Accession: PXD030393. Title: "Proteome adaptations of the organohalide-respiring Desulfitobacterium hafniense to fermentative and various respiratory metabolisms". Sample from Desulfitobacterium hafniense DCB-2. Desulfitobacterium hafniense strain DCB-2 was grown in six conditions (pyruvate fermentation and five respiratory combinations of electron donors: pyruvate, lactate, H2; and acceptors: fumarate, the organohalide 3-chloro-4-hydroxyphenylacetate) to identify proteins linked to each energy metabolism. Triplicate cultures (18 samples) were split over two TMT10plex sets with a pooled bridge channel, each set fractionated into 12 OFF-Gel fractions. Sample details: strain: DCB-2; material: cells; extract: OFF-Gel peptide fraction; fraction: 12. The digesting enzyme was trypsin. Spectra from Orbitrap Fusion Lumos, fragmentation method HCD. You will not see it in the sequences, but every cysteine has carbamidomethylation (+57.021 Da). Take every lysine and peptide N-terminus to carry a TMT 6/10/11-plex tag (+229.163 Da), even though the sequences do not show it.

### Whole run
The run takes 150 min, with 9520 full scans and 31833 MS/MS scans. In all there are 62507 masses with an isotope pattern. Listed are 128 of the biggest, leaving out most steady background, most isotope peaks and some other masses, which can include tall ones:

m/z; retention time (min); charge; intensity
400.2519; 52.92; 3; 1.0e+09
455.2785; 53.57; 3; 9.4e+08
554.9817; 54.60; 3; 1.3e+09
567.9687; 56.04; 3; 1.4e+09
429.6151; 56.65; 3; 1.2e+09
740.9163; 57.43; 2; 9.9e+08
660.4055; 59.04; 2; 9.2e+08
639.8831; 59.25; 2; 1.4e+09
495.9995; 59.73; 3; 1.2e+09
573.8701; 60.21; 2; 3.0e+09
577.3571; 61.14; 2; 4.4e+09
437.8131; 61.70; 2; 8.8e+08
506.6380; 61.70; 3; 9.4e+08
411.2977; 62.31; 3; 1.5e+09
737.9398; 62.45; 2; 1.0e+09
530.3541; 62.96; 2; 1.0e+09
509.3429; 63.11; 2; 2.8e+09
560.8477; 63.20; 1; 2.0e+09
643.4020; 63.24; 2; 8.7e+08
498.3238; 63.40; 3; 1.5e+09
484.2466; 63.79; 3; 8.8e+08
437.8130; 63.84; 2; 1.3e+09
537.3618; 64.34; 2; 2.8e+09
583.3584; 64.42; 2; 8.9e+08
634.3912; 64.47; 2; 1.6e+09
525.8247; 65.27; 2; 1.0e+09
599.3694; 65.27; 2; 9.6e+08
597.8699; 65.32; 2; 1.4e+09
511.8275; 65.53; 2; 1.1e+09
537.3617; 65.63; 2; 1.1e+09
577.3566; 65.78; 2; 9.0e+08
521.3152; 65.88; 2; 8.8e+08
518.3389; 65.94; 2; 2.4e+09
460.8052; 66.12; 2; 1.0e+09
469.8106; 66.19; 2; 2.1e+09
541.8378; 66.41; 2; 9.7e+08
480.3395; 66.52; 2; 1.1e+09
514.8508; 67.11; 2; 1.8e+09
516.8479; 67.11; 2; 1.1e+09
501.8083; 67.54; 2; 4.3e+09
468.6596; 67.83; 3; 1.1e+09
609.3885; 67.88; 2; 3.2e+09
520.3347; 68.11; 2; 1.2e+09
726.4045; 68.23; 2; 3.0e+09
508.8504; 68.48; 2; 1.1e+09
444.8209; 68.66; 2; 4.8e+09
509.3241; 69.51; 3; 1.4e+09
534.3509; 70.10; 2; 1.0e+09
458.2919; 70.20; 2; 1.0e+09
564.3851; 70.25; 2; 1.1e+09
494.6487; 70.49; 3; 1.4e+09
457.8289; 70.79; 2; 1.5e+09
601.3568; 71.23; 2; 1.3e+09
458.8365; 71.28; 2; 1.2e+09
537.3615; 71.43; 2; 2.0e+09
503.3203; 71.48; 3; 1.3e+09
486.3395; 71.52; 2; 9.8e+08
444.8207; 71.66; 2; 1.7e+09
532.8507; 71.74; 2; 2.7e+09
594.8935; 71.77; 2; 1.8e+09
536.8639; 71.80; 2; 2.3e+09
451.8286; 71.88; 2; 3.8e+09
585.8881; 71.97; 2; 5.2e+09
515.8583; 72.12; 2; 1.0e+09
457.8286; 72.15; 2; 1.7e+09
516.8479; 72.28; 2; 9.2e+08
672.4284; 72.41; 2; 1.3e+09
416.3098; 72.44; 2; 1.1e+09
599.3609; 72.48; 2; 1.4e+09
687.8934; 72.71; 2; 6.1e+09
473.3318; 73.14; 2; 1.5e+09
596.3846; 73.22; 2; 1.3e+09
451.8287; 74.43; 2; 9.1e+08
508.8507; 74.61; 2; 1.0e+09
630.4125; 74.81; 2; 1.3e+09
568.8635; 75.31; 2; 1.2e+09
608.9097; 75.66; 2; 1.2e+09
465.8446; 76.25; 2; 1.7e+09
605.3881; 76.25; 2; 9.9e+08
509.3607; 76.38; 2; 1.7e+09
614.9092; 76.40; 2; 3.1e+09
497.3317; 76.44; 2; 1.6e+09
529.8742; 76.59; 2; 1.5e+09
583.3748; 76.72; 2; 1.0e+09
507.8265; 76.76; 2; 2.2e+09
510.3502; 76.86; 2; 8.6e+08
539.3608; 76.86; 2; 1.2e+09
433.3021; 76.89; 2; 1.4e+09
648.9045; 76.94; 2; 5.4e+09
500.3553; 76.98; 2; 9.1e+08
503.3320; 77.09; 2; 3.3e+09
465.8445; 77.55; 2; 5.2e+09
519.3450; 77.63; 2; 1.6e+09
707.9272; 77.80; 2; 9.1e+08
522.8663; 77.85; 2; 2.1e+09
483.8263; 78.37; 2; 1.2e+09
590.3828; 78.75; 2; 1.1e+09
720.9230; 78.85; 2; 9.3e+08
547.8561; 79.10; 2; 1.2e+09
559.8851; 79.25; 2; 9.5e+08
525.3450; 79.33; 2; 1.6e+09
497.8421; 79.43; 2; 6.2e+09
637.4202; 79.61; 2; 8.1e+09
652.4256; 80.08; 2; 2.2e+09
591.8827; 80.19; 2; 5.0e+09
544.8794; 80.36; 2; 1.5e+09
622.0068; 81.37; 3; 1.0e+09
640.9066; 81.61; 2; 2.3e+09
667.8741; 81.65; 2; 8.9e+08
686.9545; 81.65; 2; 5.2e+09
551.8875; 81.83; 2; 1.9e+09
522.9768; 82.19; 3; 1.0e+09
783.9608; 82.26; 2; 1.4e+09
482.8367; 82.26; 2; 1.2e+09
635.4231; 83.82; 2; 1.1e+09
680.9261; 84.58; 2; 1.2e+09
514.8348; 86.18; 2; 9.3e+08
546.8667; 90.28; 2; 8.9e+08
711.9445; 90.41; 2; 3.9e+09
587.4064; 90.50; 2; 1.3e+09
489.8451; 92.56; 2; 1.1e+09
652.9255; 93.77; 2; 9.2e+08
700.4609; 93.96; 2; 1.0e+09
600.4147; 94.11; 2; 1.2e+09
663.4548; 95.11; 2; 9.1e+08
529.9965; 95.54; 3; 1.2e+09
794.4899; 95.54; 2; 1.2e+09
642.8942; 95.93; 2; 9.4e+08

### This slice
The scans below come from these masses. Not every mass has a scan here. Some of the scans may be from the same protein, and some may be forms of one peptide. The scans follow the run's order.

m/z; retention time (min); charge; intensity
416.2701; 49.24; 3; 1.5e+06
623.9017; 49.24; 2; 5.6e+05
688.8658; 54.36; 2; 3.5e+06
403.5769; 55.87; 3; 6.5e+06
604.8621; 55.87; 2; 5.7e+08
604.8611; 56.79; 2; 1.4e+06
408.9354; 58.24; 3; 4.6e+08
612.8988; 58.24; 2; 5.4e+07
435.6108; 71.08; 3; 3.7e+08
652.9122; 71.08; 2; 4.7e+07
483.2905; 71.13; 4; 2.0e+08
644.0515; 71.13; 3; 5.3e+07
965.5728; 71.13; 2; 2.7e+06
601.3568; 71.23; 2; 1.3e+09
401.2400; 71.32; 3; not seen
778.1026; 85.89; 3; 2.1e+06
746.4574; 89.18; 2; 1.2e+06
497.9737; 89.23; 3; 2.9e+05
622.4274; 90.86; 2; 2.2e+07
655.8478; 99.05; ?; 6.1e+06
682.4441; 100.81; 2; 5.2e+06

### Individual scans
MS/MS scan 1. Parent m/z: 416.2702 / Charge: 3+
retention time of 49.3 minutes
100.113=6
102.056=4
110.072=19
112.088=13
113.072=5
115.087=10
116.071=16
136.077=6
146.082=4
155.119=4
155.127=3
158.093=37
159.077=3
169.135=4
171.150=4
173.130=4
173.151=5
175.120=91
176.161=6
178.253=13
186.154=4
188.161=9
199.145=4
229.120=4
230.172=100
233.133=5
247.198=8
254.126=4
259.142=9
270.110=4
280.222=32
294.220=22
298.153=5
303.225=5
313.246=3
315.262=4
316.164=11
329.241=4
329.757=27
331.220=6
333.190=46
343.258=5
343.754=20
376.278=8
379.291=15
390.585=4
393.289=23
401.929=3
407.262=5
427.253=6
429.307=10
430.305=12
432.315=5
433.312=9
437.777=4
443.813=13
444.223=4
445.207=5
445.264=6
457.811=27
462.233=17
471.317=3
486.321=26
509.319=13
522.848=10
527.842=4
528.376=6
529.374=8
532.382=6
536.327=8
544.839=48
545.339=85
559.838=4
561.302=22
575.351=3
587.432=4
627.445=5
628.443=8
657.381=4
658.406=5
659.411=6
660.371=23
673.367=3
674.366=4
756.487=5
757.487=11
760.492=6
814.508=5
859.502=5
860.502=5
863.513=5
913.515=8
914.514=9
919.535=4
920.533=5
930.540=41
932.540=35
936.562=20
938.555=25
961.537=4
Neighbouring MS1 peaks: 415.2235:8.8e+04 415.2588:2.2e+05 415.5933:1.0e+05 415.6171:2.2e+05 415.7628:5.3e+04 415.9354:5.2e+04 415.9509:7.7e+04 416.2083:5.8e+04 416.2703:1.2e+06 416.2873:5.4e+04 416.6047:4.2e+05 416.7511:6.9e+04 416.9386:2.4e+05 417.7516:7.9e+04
Fragment ions:
- 175.12: y1 +R
- 333.19: y3 +GT
- 462.23: y4 +E
- 561.30: y5 +V
- 660.37: y6 +V
- 587.43: b1 +K
- 294.22: b1^2+
- 343.75: b2^2+ +V
- 393.29: b3^2+ +V
- 457.81: b4^2+ +E
- 486.32: b5^2+ +G
- 158.09: y1-17
- 259.14: y2-17
- 316.16: y3-17
- 444.22: y4-18
- 445.21: y4-17
- 527.84: b6-18^2+
- 102.06: imm E
- 112.09: imm R-17
- 230.17: whole tag
Peptide call: KVVEGTR (confidence 99%)
Source protein: Large ribosomal subunit protein bL19 (rplS, B8FRL1)

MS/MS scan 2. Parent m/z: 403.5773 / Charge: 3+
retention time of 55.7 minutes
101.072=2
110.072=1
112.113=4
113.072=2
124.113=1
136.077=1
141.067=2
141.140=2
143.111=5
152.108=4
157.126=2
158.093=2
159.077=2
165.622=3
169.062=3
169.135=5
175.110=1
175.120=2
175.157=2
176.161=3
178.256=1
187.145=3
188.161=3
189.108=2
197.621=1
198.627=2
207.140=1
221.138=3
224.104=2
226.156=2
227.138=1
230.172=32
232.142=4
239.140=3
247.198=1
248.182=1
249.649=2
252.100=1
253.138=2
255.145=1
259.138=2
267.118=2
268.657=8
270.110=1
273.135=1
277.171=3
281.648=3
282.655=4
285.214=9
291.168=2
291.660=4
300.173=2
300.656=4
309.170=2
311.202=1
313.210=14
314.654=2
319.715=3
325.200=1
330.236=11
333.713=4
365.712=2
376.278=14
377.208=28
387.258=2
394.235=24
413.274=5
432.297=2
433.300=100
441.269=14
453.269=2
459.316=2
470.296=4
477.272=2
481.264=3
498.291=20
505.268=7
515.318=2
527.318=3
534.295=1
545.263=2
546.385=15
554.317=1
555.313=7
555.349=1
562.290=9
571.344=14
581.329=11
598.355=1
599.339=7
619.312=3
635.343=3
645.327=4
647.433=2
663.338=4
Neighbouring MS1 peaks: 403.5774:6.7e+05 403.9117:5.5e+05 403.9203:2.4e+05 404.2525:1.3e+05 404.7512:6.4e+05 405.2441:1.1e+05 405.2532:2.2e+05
Fragment ions:
- 376.28: y1 +K
- 433.30: y2 +G
- 546.39: y3 +I
- 647.43: y4 +T
- 377.21: b1 +M(+15.99)
- 505.27: b2 +Q
- 562.29: b3 +G
- 663.34: b4 +T
- 441.27: b2-64
- 498.29: b3-64
- 545.26: b3-17
- 599.34: b4-64
- 645.33: b4-18
- 477.27: a2
- 534.30: a3
- 635.34: a4
- 101.07: imm Q
- 230.17: whole tag
Peptide call: M(+15.99)QGTIGK (confidence 99%)
Source protein: Rhodanese domain protein (Dhaf_1513, B8FP40)

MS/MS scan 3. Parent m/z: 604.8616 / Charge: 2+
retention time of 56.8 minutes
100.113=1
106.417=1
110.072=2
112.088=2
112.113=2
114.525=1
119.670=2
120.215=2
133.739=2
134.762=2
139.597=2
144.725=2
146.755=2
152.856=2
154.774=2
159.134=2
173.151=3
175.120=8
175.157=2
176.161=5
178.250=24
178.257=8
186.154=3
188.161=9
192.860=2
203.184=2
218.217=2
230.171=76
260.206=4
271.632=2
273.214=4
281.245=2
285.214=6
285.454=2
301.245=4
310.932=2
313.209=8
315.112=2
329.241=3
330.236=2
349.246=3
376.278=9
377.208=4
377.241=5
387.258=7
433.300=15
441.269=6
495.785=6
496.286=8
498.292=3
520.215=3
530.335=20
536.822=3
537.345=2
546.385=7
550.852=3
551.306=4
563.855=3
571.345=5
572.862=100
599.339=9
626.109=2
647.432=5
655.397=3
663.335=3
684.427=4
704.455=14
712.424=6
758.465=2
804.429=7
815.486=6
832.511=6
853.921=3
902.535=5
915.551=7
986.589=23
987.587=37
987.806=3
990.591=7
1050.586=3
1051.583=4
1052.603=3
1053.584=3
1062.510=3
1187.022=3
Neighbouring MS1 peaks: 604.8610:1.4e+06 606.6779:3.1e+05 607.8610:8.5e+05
Same neutral mass as scan 2, at another charge. Recurring here: scan 2's b1, b4, y1, y2, y3 and y4.
Fragment ions:
- 376.28: y1 +K
- 433.30: y2 +G
- 546.39: y3 +I
- 647.43: y4 +T
- 704.46: y5 +G
- 832.51: y6 +Q
- 377.21: b1 +M(+15.99)
- 663.34: b4 +QGT
- 815.49: y6-17
- 441.27: b2-64
- 498.29: b3-64
- 599.34: b4-64
- 712.42: b5-64
- 572.86: p-64^2+
- 230.17: whole tag
Peptide call: M(+15.99)QGTIGK (confidence 90%)
Source protein: Rhodanese domain protein (Dhaf_1513, B8FP40)

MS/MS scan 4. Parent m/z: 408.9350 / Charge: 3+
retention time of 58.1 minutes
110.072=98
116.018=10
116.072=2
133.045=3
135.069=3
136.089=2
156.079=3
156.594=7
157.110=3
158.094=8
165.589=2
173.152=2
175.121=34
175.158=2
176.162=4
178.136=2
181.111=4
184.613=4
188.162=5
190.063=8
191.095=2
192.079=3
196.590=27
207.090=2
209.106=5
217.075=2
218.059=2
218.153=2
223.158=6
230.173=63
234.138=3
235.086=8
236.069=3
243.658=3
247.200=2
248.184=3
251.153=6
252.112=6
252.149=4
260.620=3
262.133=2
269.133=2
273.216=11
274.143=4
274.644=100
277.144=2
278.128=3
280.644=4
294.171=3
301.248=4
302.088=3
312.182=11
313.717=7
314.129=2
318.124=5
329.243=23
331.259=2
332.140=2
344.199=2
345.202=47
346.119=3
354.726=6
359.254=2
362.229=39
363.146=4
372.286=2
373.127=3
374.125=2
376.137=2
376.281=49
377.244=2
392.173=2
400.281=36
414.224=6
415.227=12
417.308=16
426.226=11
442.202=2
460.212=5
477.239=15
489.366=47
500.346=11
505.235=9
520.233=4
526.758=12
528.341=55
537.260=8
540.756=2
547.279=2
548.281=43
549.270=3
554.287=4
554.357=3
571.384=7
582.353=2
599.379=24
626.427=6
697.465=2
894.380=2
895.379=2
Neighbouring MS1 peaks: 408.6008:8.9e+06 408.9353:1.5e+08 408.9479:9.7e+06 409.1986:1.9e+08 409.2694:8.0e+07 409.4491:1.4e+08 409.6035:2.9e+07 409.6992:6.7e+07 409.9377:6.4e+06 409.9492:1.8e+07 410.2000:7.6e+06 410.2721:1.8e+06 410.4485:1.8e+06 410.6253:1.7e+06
Fragment ions:
- 376.28: y1 +K
- 489.37: y2 +L
- 626.43: y3 +H
- 313.72: y3^2+
- 697.47: y4 +A
- 329.24: b1 +V
- 400.28: b2 +A
- 528.34: b3 +Q
- 599.38: b4 +A
- 359.25: y1-17
- 582.35: b4-17
- 301.25: a1
- 372.29: a2
- 500.35: a3
- 571.38: a4
- 110.07: imm H
- 230.17: whole tag
Peptide call: VAQAHLK (confidence 99%)
Source protein: Rhodanese domain protein (Dhaf_1513, B8FP40)

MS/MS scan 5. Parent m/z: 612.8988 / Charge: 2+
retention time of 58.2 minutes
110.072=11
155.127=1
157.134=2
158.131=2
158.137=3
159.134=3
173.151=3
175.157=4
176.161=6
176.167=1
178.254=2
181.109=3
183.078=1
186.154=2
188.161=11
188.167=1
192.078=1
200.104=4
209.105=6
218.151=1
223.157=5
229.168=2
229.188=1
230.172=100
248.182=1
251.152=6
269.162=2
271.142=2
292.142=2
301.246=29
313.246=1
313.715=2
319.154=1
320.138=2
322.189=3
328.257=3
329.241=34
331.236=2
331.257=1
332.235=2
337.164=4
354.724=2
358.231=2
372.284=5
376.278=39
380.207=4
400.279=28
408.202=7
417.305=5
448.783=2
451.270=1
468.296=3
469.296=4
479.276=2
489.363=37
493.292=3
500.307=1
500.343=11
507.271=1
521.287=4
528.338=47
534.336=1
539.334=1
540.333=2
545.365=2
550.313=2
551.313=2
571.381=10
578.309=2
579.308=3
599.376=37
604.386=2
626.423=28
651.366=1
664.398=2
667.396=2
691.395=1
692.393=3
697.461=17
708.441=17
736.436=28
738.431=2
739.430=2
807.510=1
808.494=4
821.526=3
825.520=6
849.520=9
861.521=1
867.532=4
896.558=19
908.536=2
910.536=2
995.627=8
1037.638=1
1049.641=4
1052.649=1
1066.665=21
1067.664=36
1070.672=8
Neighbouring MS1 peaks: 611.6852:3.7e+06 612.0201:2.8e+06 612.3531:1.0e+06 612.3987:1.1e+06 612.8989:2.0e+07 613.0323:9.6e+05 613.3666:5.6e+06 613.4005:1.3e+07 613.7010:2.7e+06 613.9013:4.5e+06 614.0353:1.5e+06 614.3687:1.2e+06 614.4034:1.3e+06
Same neutral mass as scan 4, in a different charge state and at about the same time. Shared peaks include scan 4's b1, b2, b3, b4, y1, y2, y3 and y4.
Fragment ions:
- 376.28: y1 +K
- 489.36: y2 +L
- 626.42: y3 +H
- 697.46: y4 +A
- 825.52: y5 +Q
- 896.56: y6 +A
- 448.78: y6^2+
- 329.24: b1 +V
- 400.28: b2 +A
- 528.34: b3 +Q
- 599.38: b4 +A
- 736.44: b5 +H
- 849.52: b6 +L
- 808.49: y5-17
- 301.25: a1
- 372.28: a2
- 500.34: a3
- 571.38: a4
- 708.44: a5
- 821.53: a6
- 604.39: p-17^2+
- 181.11: int. AH-28
- 200.10: int. AQ
- 209.11: int. AH
- 223.16: int. HL-28
- 251.15: int. HL
- 271.14: int. AQA
- 322.19: int. AHL
- 337.16: int. QAH
- 408.20: int. AQAH
- 110.07: imm H
- 230.17: whole tag
Peptide call: VAQAHLK (confidence 99%)
Source protein: Rhodanese domain protein (Dhaf_1513, B8FP40)

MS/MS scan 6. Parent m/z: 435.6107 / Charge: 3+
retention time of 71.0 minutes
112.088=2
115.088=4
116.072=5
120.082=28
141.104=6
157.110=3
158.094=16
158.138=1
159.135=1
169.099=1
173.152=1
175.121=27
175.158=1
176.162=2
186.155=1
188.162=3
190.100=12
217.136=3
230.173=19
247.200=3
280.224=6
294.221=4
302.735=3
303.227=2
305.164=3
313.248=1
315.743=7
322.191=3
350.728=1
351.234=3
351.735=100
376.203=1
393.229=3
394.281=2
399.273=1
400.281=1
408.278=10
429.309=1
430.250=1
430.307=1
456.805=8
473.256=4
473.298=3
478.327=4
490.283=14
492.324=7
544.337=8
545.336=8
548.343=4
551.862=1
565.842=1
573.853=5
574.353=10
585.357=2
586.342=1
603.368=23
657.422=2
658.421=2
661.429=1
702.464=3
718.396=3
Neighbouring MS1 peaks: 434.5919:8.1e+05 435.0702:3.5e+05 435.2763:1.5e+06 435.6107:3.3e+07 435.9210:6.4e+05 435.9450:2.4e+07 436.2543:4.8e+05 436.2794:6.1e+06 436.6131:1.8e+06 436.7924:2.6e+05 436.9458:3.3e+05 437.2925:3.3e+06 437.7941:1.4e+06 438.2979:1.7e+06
Fragment ions:
- 175.12: y1 +R
- 322.19: y2 +F
- 393.23: y3 +A
- 490.28: y4 +P
- 603.37: y5 +L
- 718.40: y6 +D
- 294.22: b1^2+ +K
- 702.46: b2 +D
- 351.74: b2^2+
- 408.28: b3^2+ +L
- 456.81: b4^2+ +P
- 492.32: b5^2+ +A
- 157.11: y1-18
- 158.09: y1-17
- 305.16: y2-17
- 376.20: y3-17
- 473.26: y4-17
- 586.34: y5-17
- 399.27: b3-18^2+
- 141.10: int. PA-28
- 169.10: int. PA
- 112.09: imm R-17
- 120.08: imm F
- 230.17: whole tag
Peptide call: KDLPAFR (confidence 99%)
Source protein: Large ribosomal subunit protein bL19 (rplS, B8FRL1)

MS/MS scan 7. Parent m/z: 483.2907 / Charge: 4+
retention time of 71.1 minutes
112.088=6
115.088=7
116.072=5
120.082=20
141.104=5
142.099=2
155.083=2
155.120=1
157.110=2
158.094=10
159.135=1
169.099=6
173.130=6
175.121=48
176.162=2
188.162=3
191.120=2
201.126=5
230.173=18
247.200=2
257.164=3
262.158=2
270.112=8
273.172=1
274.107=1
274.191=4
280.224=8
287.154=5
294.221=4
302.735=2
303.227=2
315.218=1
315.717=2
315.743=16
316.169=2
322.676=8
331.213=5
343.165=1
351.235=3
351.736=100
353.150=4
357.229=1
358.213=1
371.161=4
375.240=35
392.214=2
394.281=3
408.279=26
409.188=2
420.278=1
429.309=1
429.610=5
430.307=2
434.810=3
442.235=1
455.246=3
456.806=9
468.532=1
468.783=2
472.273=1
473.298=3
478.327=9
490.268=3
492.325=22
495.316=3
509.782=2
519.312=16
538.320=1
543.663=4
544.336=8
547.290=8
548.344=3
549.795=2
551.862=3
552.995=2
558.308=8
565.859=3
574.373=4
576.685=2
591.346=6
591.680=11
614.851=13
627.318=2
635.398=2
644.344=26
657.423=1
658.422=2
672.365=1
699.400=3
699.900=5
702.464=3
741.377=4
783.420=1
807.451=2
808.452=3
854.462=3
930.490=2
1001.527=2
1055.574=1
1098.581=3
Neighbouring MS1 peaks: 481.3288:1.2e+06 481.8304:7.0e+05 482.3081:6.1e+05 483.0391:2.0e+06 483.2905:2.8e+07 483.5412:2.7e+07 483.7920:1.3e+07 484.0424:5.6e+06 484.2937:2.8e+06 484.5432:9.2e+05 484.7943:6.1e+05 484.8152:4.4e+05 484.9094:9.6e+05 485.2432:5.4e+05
Relative to scan 6, the neutral mass is about 625.32 Da heavier. The peaks in common include that scan's b1^2+, b2, b2^2+, b3^2+, b4^2+, b5^2+ and y1.
Fragment ions:
- 175.12: y1 +R
- 274.19: y2 +V
- 375.24: y3 +T
- 490.27: y4 +D
- 547.29: y5 +G
- 644.34: y6 +P
- 322.68: y6^2+
- 509.78: y9^2+ +AFR
- 558.31: y10^2+ +P
- 614.85: y11^2+ +L
- 672.37: y12^2+ +D
- 294.22: b1^2+ +K
- 702.46: b2 +D
- 351.74: b2^2+
- 408.28: b3^2+ +L
- 456.81: b4^2+ +P
- 492.33: b5^2+ +A
- 565.86: b6^2+ +F
- 429.61: b7^3+ +R
- 519.31: b10^3+ +PGD
- 553.00: b11^3+ +T
- 157.11: y1-18
- 158.09: y1-17
- 257.16: y2-17
- 357.23: y3-18
- 358.21: y3-17
- 627.32: y6-17
- 783.42: y7-17
- 392.21: y7-17^2+
- 930.49: y8-17
- 1001.53: y9-17
- 1098.58: y10-17
- 549.80: y10-17^2+
- 635.40: b7-17^2+
- 141.10: int. PA-28
- 155.08: int. PG
- 169.10: int. PA
- 173.13: int. TV-28
- 201.13: int. TV
- 270.11: int. PGD
- 274.11: int. GDT
- 316.17: int. PAF
- 371.16: int. PGDT
- 472.27: int. PAFR
- 112.09: imm R-17
- 120.08: imm F
- 230.17: whole tag
Peptide call: KDLPAFRPGDTVR (confidence 99%)
Source protein: Large ribosomal subunit protein bL19 (rplS, B8FRL1)

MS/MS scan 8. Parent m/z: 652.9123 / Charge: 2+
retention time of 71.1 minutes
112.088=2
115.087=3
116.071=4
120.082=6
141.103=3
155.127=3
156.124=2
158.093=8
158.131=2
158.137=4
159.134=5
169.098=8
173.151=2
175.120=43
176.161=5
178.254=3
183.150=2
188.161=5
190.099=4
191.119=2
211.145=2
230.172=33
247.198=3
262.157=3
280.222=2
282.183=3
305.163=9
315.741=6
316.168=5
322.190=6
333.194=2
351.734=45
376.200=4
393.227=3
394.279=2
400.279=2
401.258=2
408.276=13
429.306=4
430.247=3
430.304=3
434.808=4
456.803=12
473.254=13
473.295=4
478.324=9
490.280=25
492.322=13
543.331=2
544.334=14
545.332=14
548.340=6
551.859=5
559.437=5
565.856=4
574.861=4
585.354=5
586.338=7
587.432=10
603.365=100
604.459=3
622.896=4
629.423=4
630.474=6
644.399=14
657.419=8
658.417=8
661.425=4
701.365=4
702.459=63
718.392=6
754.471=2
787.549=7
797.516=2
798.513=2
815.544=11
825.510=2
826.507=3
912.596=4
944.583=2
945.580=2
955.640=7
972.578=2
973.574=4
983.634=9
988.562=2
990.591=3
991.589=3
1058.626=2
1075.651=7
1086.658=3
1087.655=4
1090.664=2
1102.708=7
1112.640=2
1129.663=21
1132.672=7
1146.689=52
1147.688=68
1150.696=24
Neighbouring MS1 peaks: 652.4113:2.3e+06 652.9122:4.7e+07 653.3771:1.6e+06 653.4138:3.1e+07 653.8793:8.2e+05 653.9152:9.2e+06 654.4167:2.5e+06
The same neutral mass as scan 6, at another charge and at about the same time. The peaks in common include scan 6's b4^2+, b5^2+, y1, y2, y3, y4, y5 and y6.
Fragment ions:
- 175.12: y1 +R
- 322.19: y2 +F
- 393.23: y3 +A
- 490.28: y4 +P
- 603.37: y5 +L
- 718.39: y6 +D
- 587.43: b1 +K
- 702.46: b2 +D
- 815.54: b3 +L
- 912.60: b4 +P
- 456.80: b4^2+
- 983.63: b5 +A
- 492.32: b5^2+
- 565.86: b6^2+ +F
- 158.09: y1-17
- 305.16: y2-17
- 376.20: y3-17
- 473.25: y4-17
- 586.34: y5-17
- 701.37: y6-17
- 798.51: b3-17
- 559.44: a1
- 787.55: a3
- 955.64: a5
- 644.40: p-17^2+
- 141.10: int. PA-28
- 169.10: int. PA
- 183.15: int. LP-28
- 211.15: int. LP
- 282.18: int. LPA
- 316.17: int. PAF
- 112.09: imm R-17
- 120.08: imm F
- 230.17: whole tag
Peptide call: KDLPAFR (confidence 99%)
Source protein: Large ribosomal subunit protein bL19 (rplS, B8FRL1)

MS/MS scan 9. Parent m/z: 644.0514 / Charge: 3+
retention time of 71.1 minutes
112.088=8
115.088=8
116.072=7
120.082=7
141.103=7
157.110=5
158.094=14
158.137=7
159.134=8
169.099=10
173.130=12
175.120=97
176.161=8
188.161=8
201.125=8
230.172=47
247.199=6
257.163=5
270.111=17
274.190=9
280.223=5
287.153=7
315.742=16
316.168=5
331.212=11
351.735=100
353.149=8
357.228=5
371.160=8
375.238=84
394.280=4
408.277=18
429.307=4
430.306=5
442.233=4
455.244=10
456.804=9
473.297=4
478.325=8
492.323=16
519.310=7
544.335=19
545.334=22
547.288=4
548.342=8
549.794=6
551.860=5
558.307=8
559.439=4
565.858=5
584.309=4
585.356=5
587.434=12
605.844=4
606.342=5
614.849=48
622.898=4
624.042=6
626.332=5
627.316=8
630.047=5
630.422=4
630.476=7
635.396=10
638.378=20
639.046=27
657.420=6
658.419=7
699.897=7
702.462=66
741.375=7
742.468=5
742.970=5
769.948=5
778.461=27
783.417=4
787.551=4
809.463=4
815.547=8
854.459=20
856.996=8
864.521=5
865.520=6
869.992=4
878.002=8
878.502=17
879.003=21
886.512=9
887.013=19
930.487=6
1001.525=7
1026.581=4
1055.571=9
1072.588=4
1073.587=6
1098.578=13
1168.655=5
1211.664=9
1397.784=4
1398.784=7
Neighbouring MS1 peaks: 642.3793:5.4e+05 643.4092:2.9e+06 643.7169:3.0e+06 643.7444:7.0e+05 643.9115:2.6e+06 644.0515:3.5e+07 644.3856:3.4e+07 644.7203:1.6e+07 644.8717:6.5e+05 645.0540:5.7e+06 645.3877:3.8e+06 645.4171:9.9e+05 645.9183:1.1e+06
The same neutral mass as scan 7, in a different charge state and at about the same time. Recurring here: that scan's b5^2+, b6^2+, y1, y2, y3, y5, y10^2+ and y11^2+.
Fragment ions:
- 175.12: y1 +R
- 274.19: y2 +V
- 375.24: y3 +T
- 547.29: y5 +GD
- 558.31: y10^2+
- 614.85: y11^2+ +L
- 587.43: b1 +K
- 702.46: b2 +D
- 351.74: b2^2+
- 815.55: b3 +L
- 408.28: b3^2+
- 456.80: b4^2+ +P
- 492.32: b5^2+ +A
- 565.86: b6^2+ +F
- 778.46: b10^2+
- 157.11: y1-18
- 158.09: y1-17
- 257.16: y2-17
- 357.23: y3-18
- 626.33: y6-18
- 627.32: y6-17
- 783.42: y7-17
- 930.49: y8-17
- 1001.53: y9-17
- 1098.58: y10-17
- 549.79: y10-17^2+
- 1211.66: y11-17
- 605.84: y11-18^2+
- 606.34: y11-17^2+
- 635.40: b7-17^2+
- 769.95: b10-17^2+
- 559.44: a1
- 787.55: a3
- 638.38: p-17^3+
- 141.10: int. PA-28
- 169.10: int. PA
- 173.13: int. TV-28
- 201.13: int. TV
- 270.11: int. PGD
- 316.17: int. PAF
- 371.16: int. PGDT
- 112.09: imm R-17
- 120.08: imm F
- 230.17: whole tag
Peptide call: KDLPAFRPGDTVR (confidence 99%)
Source protein: Large ribosomal subunit protein bL19 (rplS, B8FRL1)

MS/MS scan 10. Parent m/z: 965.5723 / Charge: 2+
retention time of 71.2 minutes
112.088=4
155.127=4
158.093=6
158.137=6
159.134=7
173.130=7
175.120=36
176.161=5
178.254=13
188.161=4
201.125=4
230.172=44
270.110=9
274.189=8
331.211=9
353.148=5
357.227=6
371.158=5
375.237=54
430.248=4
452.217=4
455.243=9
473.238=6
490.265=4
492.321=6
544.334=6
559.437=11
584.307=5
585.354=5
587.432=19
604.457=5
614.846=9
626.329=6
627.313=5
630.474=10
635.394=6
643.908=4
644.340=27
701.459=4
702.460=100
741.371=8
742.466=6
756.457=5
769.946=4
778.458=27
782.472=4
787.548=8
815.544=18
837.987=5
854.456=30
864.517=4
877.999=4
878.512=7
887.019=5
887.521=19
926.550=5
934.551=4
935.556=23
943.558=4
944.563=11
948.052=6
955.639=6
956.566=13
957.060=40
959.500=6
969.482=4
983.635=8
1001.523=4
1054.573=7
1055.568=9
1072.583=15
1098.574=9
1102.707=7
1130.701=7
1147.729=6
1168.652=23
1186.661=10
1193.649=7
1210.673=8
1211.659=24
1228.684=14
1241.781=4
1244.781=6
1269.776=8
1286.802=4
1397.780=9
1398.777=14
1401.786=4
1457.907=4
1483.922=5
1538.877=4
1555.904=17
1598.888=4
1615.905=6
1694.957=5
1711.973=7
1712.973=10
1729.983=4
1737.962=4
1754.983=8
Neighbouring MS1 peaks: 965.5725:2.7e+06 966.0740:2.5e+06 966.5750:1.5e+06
Same neutral mass as scan 9, at another charge and at about the same time. Recurring here: that scan's b1, b2, b3, b10^2+, y1, y2, y3 and y11^2+.
Fragment ions:
- 175.12: y1 +R
- 274.19: y2 +V
- 375.24: y3 +T
- 490.27: y4 +D
- 644.34: y6 +PG
- 1228.68: y11
- 614.85: y11^2+
- 587.43: b1 +K
- 702.46: b2 +D
- 815.54: b3 +L
- 983.64: b5 +PA
- 1130.70: b6 +F
- 1286.80: b7 +R
- 643.91: b7^2+
- 1555.90: b10 +PGD
- 778.46: b10^2+
- 878.51: b12^2+ +TV
- 158.09: y1-17
- 357.23: y3-18
- 473.24: y4-17
- 626.33: y6-18
- 627.31: y6-17
- 1001.52: y9-17
- 1098.57: y10-17
- 1210.67: y11-18
- 1211.66: y11-17
- 1269.78: b7-17
- 635.39: b7-17^2+
- 1538.88: b10-17
- 769.95: b10-17^2+
- 559.44: a1
- 787.55: a3
- 955.64: a5
- 1102.71: a6
- 956.57: p-18^2+
- 957.06: p-17^2+
- 173.13: int. TV-28
- 201.13: int. TV
- 270.11: int. PGD
- 371.16: int. PGDT
- 112.09: imm R-17
- 230.17: whole tag
Peptide call: KDLPAFRPGDTVR (confidence 99%)
Source protein: Large ribosomal subunit protein bL19 (rplS, B8FRL1)

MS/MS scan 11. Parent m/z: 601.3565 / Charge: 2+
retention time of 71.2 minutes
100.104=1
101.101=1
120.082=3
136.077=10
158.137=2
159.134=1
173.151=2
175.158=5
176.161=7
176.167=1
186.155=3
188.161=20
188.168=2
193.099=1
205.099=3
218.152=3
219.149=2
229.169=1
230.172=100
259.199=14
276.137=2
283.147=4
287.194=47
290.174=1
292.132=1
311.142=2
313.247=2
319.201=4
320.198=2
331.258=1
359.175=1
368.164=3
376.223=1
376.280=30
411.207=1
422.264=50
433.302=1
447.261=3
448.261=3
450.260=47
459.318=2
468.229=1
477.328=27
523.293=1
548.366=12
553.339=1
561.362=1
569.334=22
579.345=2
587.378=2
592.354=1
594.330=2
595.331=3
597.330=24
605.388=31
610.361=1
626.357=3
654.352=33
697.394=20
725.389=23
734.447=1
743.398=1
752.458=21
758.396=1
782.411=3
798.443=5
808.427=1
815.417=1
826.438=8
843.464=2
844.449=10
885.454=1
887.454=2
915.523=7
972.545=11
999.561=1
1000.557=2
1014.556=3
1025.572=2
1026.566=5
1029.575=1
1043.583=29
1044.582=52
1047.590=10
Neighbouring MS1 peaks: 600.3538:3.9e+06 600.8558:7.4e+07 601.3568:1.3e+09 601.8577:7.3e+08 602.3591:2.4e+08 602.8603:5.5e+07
Fragment ions:
- 376.28: y1 +K
- 477.33: y2 +T
- 548.37: y3 +A
- 605.39: y4 +G
- 752.46: y5 +F
- 915.52: y6 +Y
- 287.19: b1 +G
- 450.26: b2 +Y
- 597.33: b3 +F
- 654.35: b4 +G
- 725.39: b5 +A
- 826.44: b6 +T
- 459.32: y2-18
- 587.38: y4-18
- 734.45: y5-18
- 808.43: b6-18
- 259.20: a1
- 422.26: a2
- 569.33: a3
- 626.36: a4
- 697.39: a5
- 798.44: a6
- 592.35: p-18^2+
- 205.10: int. FG
- 276.14: int. FGA
- 283.15: int. YF-28
- 311.14: int. YF
- 368.16: int. YFG
- 120.08: imm F
- 136.08: imm Y
- 230.17: whole tag
Peptide call: GYFGATK (confidence 99%)
Source protein: Rhodanese domain protein (Dhaf_1513, B8FP40)

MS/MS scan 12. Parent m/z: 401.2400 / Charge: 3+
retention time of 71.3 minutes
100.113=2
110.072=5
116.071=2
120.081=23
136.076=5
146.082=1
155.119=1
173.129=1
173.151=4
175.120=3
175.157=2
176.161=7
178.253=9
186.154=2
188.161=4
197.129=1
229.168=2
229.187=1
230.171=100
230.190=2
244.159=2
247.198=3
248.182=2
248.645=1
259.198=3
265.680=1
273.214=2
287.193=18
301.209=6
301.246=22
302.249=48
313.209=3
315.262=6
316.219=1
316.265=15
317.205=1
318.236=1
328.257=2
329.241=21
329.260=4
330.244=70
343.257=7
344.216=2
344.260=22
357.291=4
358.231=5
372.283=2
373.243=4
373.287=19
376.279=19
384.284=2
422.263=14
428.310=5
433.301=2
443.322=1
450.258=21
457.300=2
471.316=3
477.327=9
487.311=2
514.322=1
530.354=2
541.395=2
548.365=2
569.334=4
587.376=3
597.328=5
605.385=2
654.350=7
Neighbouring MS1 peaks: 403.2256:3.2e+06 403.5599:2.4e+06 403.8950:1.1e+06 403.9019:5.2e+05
Same neutral mass as scan 11, at another charge and at about the same time. Recurring here: that scan's b1, b2, b3, b4, y1, y2, y3 and y4.
Fragment ions:
- 376.28: y1 +K
- 477.33: y2 +T
- 548.37: y3 +A
- 605.39: y4 +G
- 287.19: b1 +G
- 450.26: b2 +Y
- 597.33: b3 +F
- 654.35: b4 +G
- 530.35: y3-18
- 265.68: y3-18^2+
- 587.38: y4-18
- 259.20: a1
- 422.26: a2
- 569.33: a3
- 120.08: imm F
- 136.08: imm Y
- 230.17: whole tag
Peptide call: GYFGATK (confidence 99%)
Source protein: Rhodanese domain protein (Dhaf_1513, B8FP40)

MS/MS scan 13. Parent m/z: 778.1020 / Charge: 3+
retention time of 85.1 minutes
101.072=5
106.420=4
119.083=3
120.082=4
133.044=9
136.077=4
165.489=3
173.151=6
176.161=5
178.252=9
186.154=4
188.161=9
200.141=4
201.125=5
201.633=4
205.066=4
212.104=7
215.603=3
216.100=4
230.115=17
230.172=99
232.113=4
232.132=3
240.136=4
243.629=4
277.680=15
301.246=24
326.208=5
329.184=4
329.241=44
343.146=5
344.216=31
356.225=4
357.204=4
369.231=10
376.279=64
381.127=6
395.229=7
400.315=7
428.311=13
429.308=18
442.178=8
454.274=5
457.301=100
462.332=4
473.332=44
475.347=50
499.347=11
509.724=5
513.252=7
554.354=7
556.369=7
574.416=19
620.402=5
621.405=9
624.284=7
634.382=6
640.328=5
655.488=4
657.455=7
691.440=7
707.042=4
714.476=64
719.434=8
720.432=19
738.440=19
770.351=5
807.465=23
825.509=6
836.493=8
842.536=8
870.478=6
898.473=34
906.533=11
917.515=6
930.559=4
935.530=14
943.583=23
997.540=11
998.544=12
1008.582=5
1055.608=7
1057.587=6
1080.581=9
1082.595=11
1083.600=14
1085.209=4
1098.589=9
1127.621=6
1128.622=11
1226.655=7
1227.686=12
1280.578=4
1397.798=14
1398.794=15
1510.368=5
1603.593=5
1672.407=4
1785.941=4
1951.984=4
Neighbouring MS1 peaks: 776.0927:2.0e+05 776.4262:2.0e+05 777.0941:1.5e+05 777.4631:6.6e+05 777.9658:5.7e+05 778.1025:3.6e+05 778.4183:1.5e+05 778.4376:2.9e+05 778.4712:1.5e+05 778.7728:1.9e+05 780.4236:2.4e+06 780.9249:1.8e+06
Fragment ions:
- 376.28: y1 +K
- 475.35: y2 +V
- 574.42: y3 +V
- 906.53: y6 +QGM(+15.99)
- 344.22: b1 +N
- 457.30: b2 +L
- 554.35: b3 +P
- 738.44: b5 +PS
- 898.47: b6 +C
- 997.54: b7 +V
- 1098.59: b8 +T
- 1226.66: b9 +Q
- 657.46: y4-64
- 714.48: y5-64
- 842.54: y6-64
- 943.58: y7-64
- 634.38: b4-17
- 720.43: b5-18
- 1080.58: b8-18
- 429.31: a2
- 870.48: a6
- 329.18: int. VTQ
- 395.23: int. LPPS
- 442.18: int. PPSC
- 101.07: imm Q
- 133.04: imm C(cam)
- 230.17: whole tag
- 998.54: b7 isotope
Peptide call: NLPPSCVTQVTQGM(+15.99)VVK (confidence 99%)
Source protein: Formate dehydrogenase, alpha subunit (Dhaf_1398, B8FNS9)
Likely also present: VVAGYSQFPK (2+, m/z 777.46): b2 428.31, y2 473.33, b3 499.35, b4 556.37, y3 620.40, b5 719.43

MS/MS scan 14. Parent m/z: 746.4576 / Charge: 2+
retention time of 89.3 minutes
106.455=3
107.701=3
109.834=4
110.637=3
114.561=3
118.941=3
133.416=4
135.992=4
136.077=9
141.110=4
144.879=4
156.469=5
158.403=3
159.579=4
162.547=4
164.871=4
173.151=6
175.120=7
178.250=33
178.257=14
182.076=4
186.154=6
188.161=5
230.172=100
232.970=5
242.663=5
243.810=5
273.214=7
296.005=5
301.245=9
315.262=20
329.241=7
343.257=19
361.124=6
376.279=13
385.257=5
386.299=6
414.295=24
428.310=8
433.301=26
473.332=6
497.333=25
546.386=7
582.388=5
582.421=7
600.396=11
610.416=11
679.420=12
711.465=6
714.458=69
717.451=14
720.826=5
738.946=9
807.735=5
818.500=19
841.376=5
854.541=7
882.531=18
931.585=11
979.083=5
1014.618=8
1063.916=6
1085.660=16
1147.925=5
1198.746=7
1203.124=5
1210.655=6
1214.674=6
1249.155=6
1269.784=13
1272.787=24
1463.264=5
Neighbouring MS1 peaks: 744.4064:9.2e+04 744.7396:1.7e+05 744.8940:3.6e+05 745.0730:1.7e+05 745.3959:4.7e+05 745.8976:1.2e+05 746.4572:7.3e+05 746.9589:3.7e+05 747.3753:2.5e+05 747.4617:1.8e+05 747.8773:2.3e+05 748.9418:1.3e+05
Fragment ions:
- 376.28: y1 +K
- 433.30: y2 +G
- 546.39: y3 +I
- 717.45: y5 +GN
- 818.50: y6 +T
- 931.59: y7 +L
- 343.26: b1 +L
- 414.30: b2 +A
- 1014.62: y8-64
- 1085.66: y9-64
- 497.33: b3-64
- 610.42: b4-64
- 711.47: b5-64
- 882.53: b7-64
- 315.26: a1
- 386.30: a2
- 714.46: p-64^2+
- 230.17: whole tag
Peptide call: LAM(+15.99)LTGNIGK (confidence 95%)
Source protein: Formate dehydrogenase, alpha subunit (Dhaf_1398, B8FNS9)

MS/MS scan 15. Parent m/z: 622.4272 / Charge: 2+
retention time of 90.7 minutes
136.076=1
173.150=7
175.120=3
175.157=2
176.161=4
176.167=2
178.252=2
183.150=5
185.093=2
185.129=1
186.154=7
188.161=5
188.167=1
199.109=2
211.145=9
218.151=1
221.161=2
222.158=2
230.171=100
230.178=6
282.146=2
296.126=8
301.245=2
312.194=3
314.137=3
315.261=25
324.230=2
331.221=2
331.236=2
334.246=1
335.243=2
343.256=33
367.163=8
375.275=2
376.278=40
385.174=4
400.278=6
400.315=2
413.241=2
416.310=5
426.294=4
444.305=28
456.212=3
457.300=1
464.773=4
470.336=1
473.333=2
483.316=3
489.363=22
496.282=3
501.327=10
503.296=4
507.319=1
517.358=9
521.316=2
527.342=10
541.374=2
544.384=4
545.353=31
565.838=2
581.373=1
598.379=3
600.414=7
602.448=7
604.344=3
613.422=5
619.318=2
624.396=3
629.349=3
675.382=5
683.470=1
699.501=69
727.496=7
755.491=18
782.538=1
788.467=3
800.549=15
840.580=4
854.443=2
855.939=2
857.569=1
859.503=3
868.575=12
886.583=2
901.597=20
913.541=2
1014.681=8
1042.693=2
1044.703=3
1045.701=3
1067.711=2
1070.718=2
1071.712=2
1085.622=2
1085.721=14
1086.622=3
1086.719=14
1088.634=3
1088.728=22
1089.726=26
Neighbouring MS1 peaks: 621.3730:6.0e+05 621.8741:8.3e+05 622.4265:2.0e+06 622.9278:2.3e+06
Fragment ions:
- 376.28: y1 +K
- 489.36: y2 +I
- 602.45: y3 +L
- 699.50: y4 +P
- 800.55: y5 +T
- 901.60: y6 +T
- 343.26: b1 +L
- 444.31: b2 +T
- 545.35: b3 +T
- 755.49: b5 +PL
- 868.58: b6 +I
- 782.54: y5-18
- 426.29: b2-18
- 527.34: b3-18
- 624.40: b4-18
- 315.26: a1
- 416.31: a2
- 517.36: a3
- 727.50: a5
- 840.58: a6
- 613.42: p-18^2+
- 183.15: int. PL-28
- 199.11: int. TP
- 211.15: int. PL
- 312.19: int. TPL
- 324.23: int. PLI
- 413.24: int. TTPL
- 230.17: whole tag
Peptide call: LTTPLIK (confidence 99%)
Source protein: Formate dehydrogenase, alpha subunit (Dhaf_1398, B8FNS9)

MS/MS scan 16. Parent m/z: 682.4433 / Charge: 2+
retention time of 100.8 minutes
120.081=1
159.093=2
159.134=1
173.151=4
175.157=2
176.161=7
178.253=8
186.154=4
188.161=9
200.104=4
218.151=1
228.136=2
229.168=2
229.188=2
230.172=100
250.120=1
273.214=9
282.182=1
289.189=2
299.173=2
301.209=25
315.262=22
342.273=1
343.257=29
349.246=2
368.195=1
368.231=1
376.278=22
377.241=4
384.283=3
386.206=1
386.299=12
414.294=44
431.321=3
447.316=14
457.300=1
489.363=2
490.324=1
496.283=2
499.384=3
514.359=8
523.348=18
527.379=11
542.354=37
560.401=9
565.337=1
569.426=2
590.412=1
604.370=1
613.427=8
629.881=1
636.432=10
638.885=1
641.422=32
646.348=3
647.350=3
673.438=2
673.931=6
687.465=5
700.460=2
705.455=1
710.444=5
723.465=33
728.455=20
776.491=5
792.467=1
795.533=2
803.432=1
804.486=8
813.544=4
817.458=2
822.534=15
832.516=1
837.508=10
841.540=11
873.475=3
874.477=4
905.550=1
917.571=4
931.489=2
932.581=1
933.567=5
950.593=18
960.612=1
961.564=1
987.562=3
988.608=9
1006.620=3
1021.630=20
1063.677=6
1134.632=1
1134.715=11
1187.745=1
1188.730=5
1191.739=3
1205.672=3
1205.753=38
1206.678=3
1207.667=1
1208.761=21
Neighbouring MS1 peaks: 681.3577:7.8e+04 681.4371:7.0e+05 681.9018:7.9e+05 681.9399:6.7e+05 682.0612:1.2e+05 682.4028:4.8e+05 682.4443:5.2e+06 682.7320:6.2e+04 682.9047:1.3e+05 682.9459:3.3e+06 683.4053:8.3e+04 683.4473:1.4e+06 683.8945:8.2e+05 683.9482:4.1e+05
Fragment ions:
- 376.28: y1 +K
- 523.35: y2 +F
- 636.43: y3 +I
- 723.47: y4 +S
- 1021.63: y8
- 343.26: b1 +I
- 641.42: b5
- 728.46: b6 +S
- 841.54: b7 +I
- 988.61: b8 +F
- 705.46: y4-18
- 776.49: y5-18
- 710.44: b6-18
- 315.26: a1
- 613.43: a5
- 700.46: a6
- 813.54: a7
- 960.61: a8
- 673.44: p-18^2+
- 673.93: p-17^2+
- 200.10: int. GAA
- 228.14: int. VGA
- 299.17: int. VGAA
- 120.08: imm F
- 230.17: whole tag
Peptide call: IVGAASIFK (confidence 60%); or something else (confidence 40%)
Source protein: PAS domain-containing protein (DSY4410, Q24P43), if the peptide is right
Likely also present: IACQTQWGLAPTLK (3+, m/z 682.40): b2 414.29, y2 489.36, y3 590.41, y4 687.47, b5 803.43, b6 931.49

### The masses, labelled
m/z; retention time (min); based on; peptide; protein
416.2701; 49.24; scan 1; KVVEGTR; rplS
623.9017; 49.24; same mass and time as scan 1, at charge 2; KVVEGTR; rplS
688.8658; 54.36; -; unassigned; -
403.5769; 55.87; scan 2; M(+15.99)QGTIGK; Rhodanese domain protein (B8FP40)
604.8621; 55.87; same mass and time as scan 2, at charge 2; M(+15.99)QGTIGK; Rhodanese domain protein (B8FP40)
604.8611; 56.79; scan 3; M(+15.99)QGTIGK; Rhodanese domain protein (B8FP40)
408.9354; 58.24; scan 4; VAQAHLK; Rhodanese domain protein (B8FP40)
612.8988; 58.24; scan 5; VAQAHLK; Rhodanese domain protein (B8FP40)
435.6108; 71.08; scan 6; KDLPAFR; rplS
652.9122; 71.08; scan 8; KDLPAFR; rplS
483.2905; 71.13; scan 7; KDLPAFRPGDTVR; rplS
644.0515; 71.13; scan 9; KDLPAFRPGDTVR; rplS
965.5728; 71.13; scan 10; KDLPAFRPGDTVR; rplS
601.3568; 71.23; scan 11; GYFGATK; Rhodanese domain protein (B8FP40)
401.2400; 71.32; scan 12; GYFGATK; Rhodanese domain protein (B8FP40)
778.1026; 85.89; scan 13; NLPPSCVTQVTQGM(+15.99)VVK; Formate dehydrogenase, alpha subunit (B8FNS9)
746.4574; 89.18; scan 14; LAM(+15.99)LTGNIGK; Formate dehydrogenase, alpha subunit (B8FNS9)
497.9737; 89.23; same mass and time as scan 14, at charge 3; LAM(+15.99)LTGNIGK; Formate dehydrogenase, alpha subunit (B8FNS9)
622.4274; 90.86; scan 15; LTTPLIK; Formate dehydrogenase, alpha subunit (B8FNS9)
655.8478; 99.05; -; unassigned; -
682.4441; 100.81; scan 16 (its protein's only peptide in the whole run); IVGAASIFK (uncertain); PAS domain-containing protein (Q24P43), if the peptide is right (rests on one peptide)

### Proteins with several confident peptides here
- Scans 1, 6, 7, 8, 9 and 10: 3 peptides of Large ribosomal subunit protein bL19 (rplS, B8FRL1). These scans cover residues 14-26 and 30-36 of its 113 residues.
- Scans 2, 3, 4, 5, 11 and 12: 3 peptides of Rhodanese domain protein (Dhaf_1513, B8FP40). These scans cover residues 174-180, 197-203 and 267-273 of its 298 residues.
- Scans 13, 14 and 15: 3 peptides of Formate dehydrogenase, alpha subunit (Dhaf_1398, B8FNS9). These scans cover residues 59-75, 278-284 and 528-537 of its 893 residues.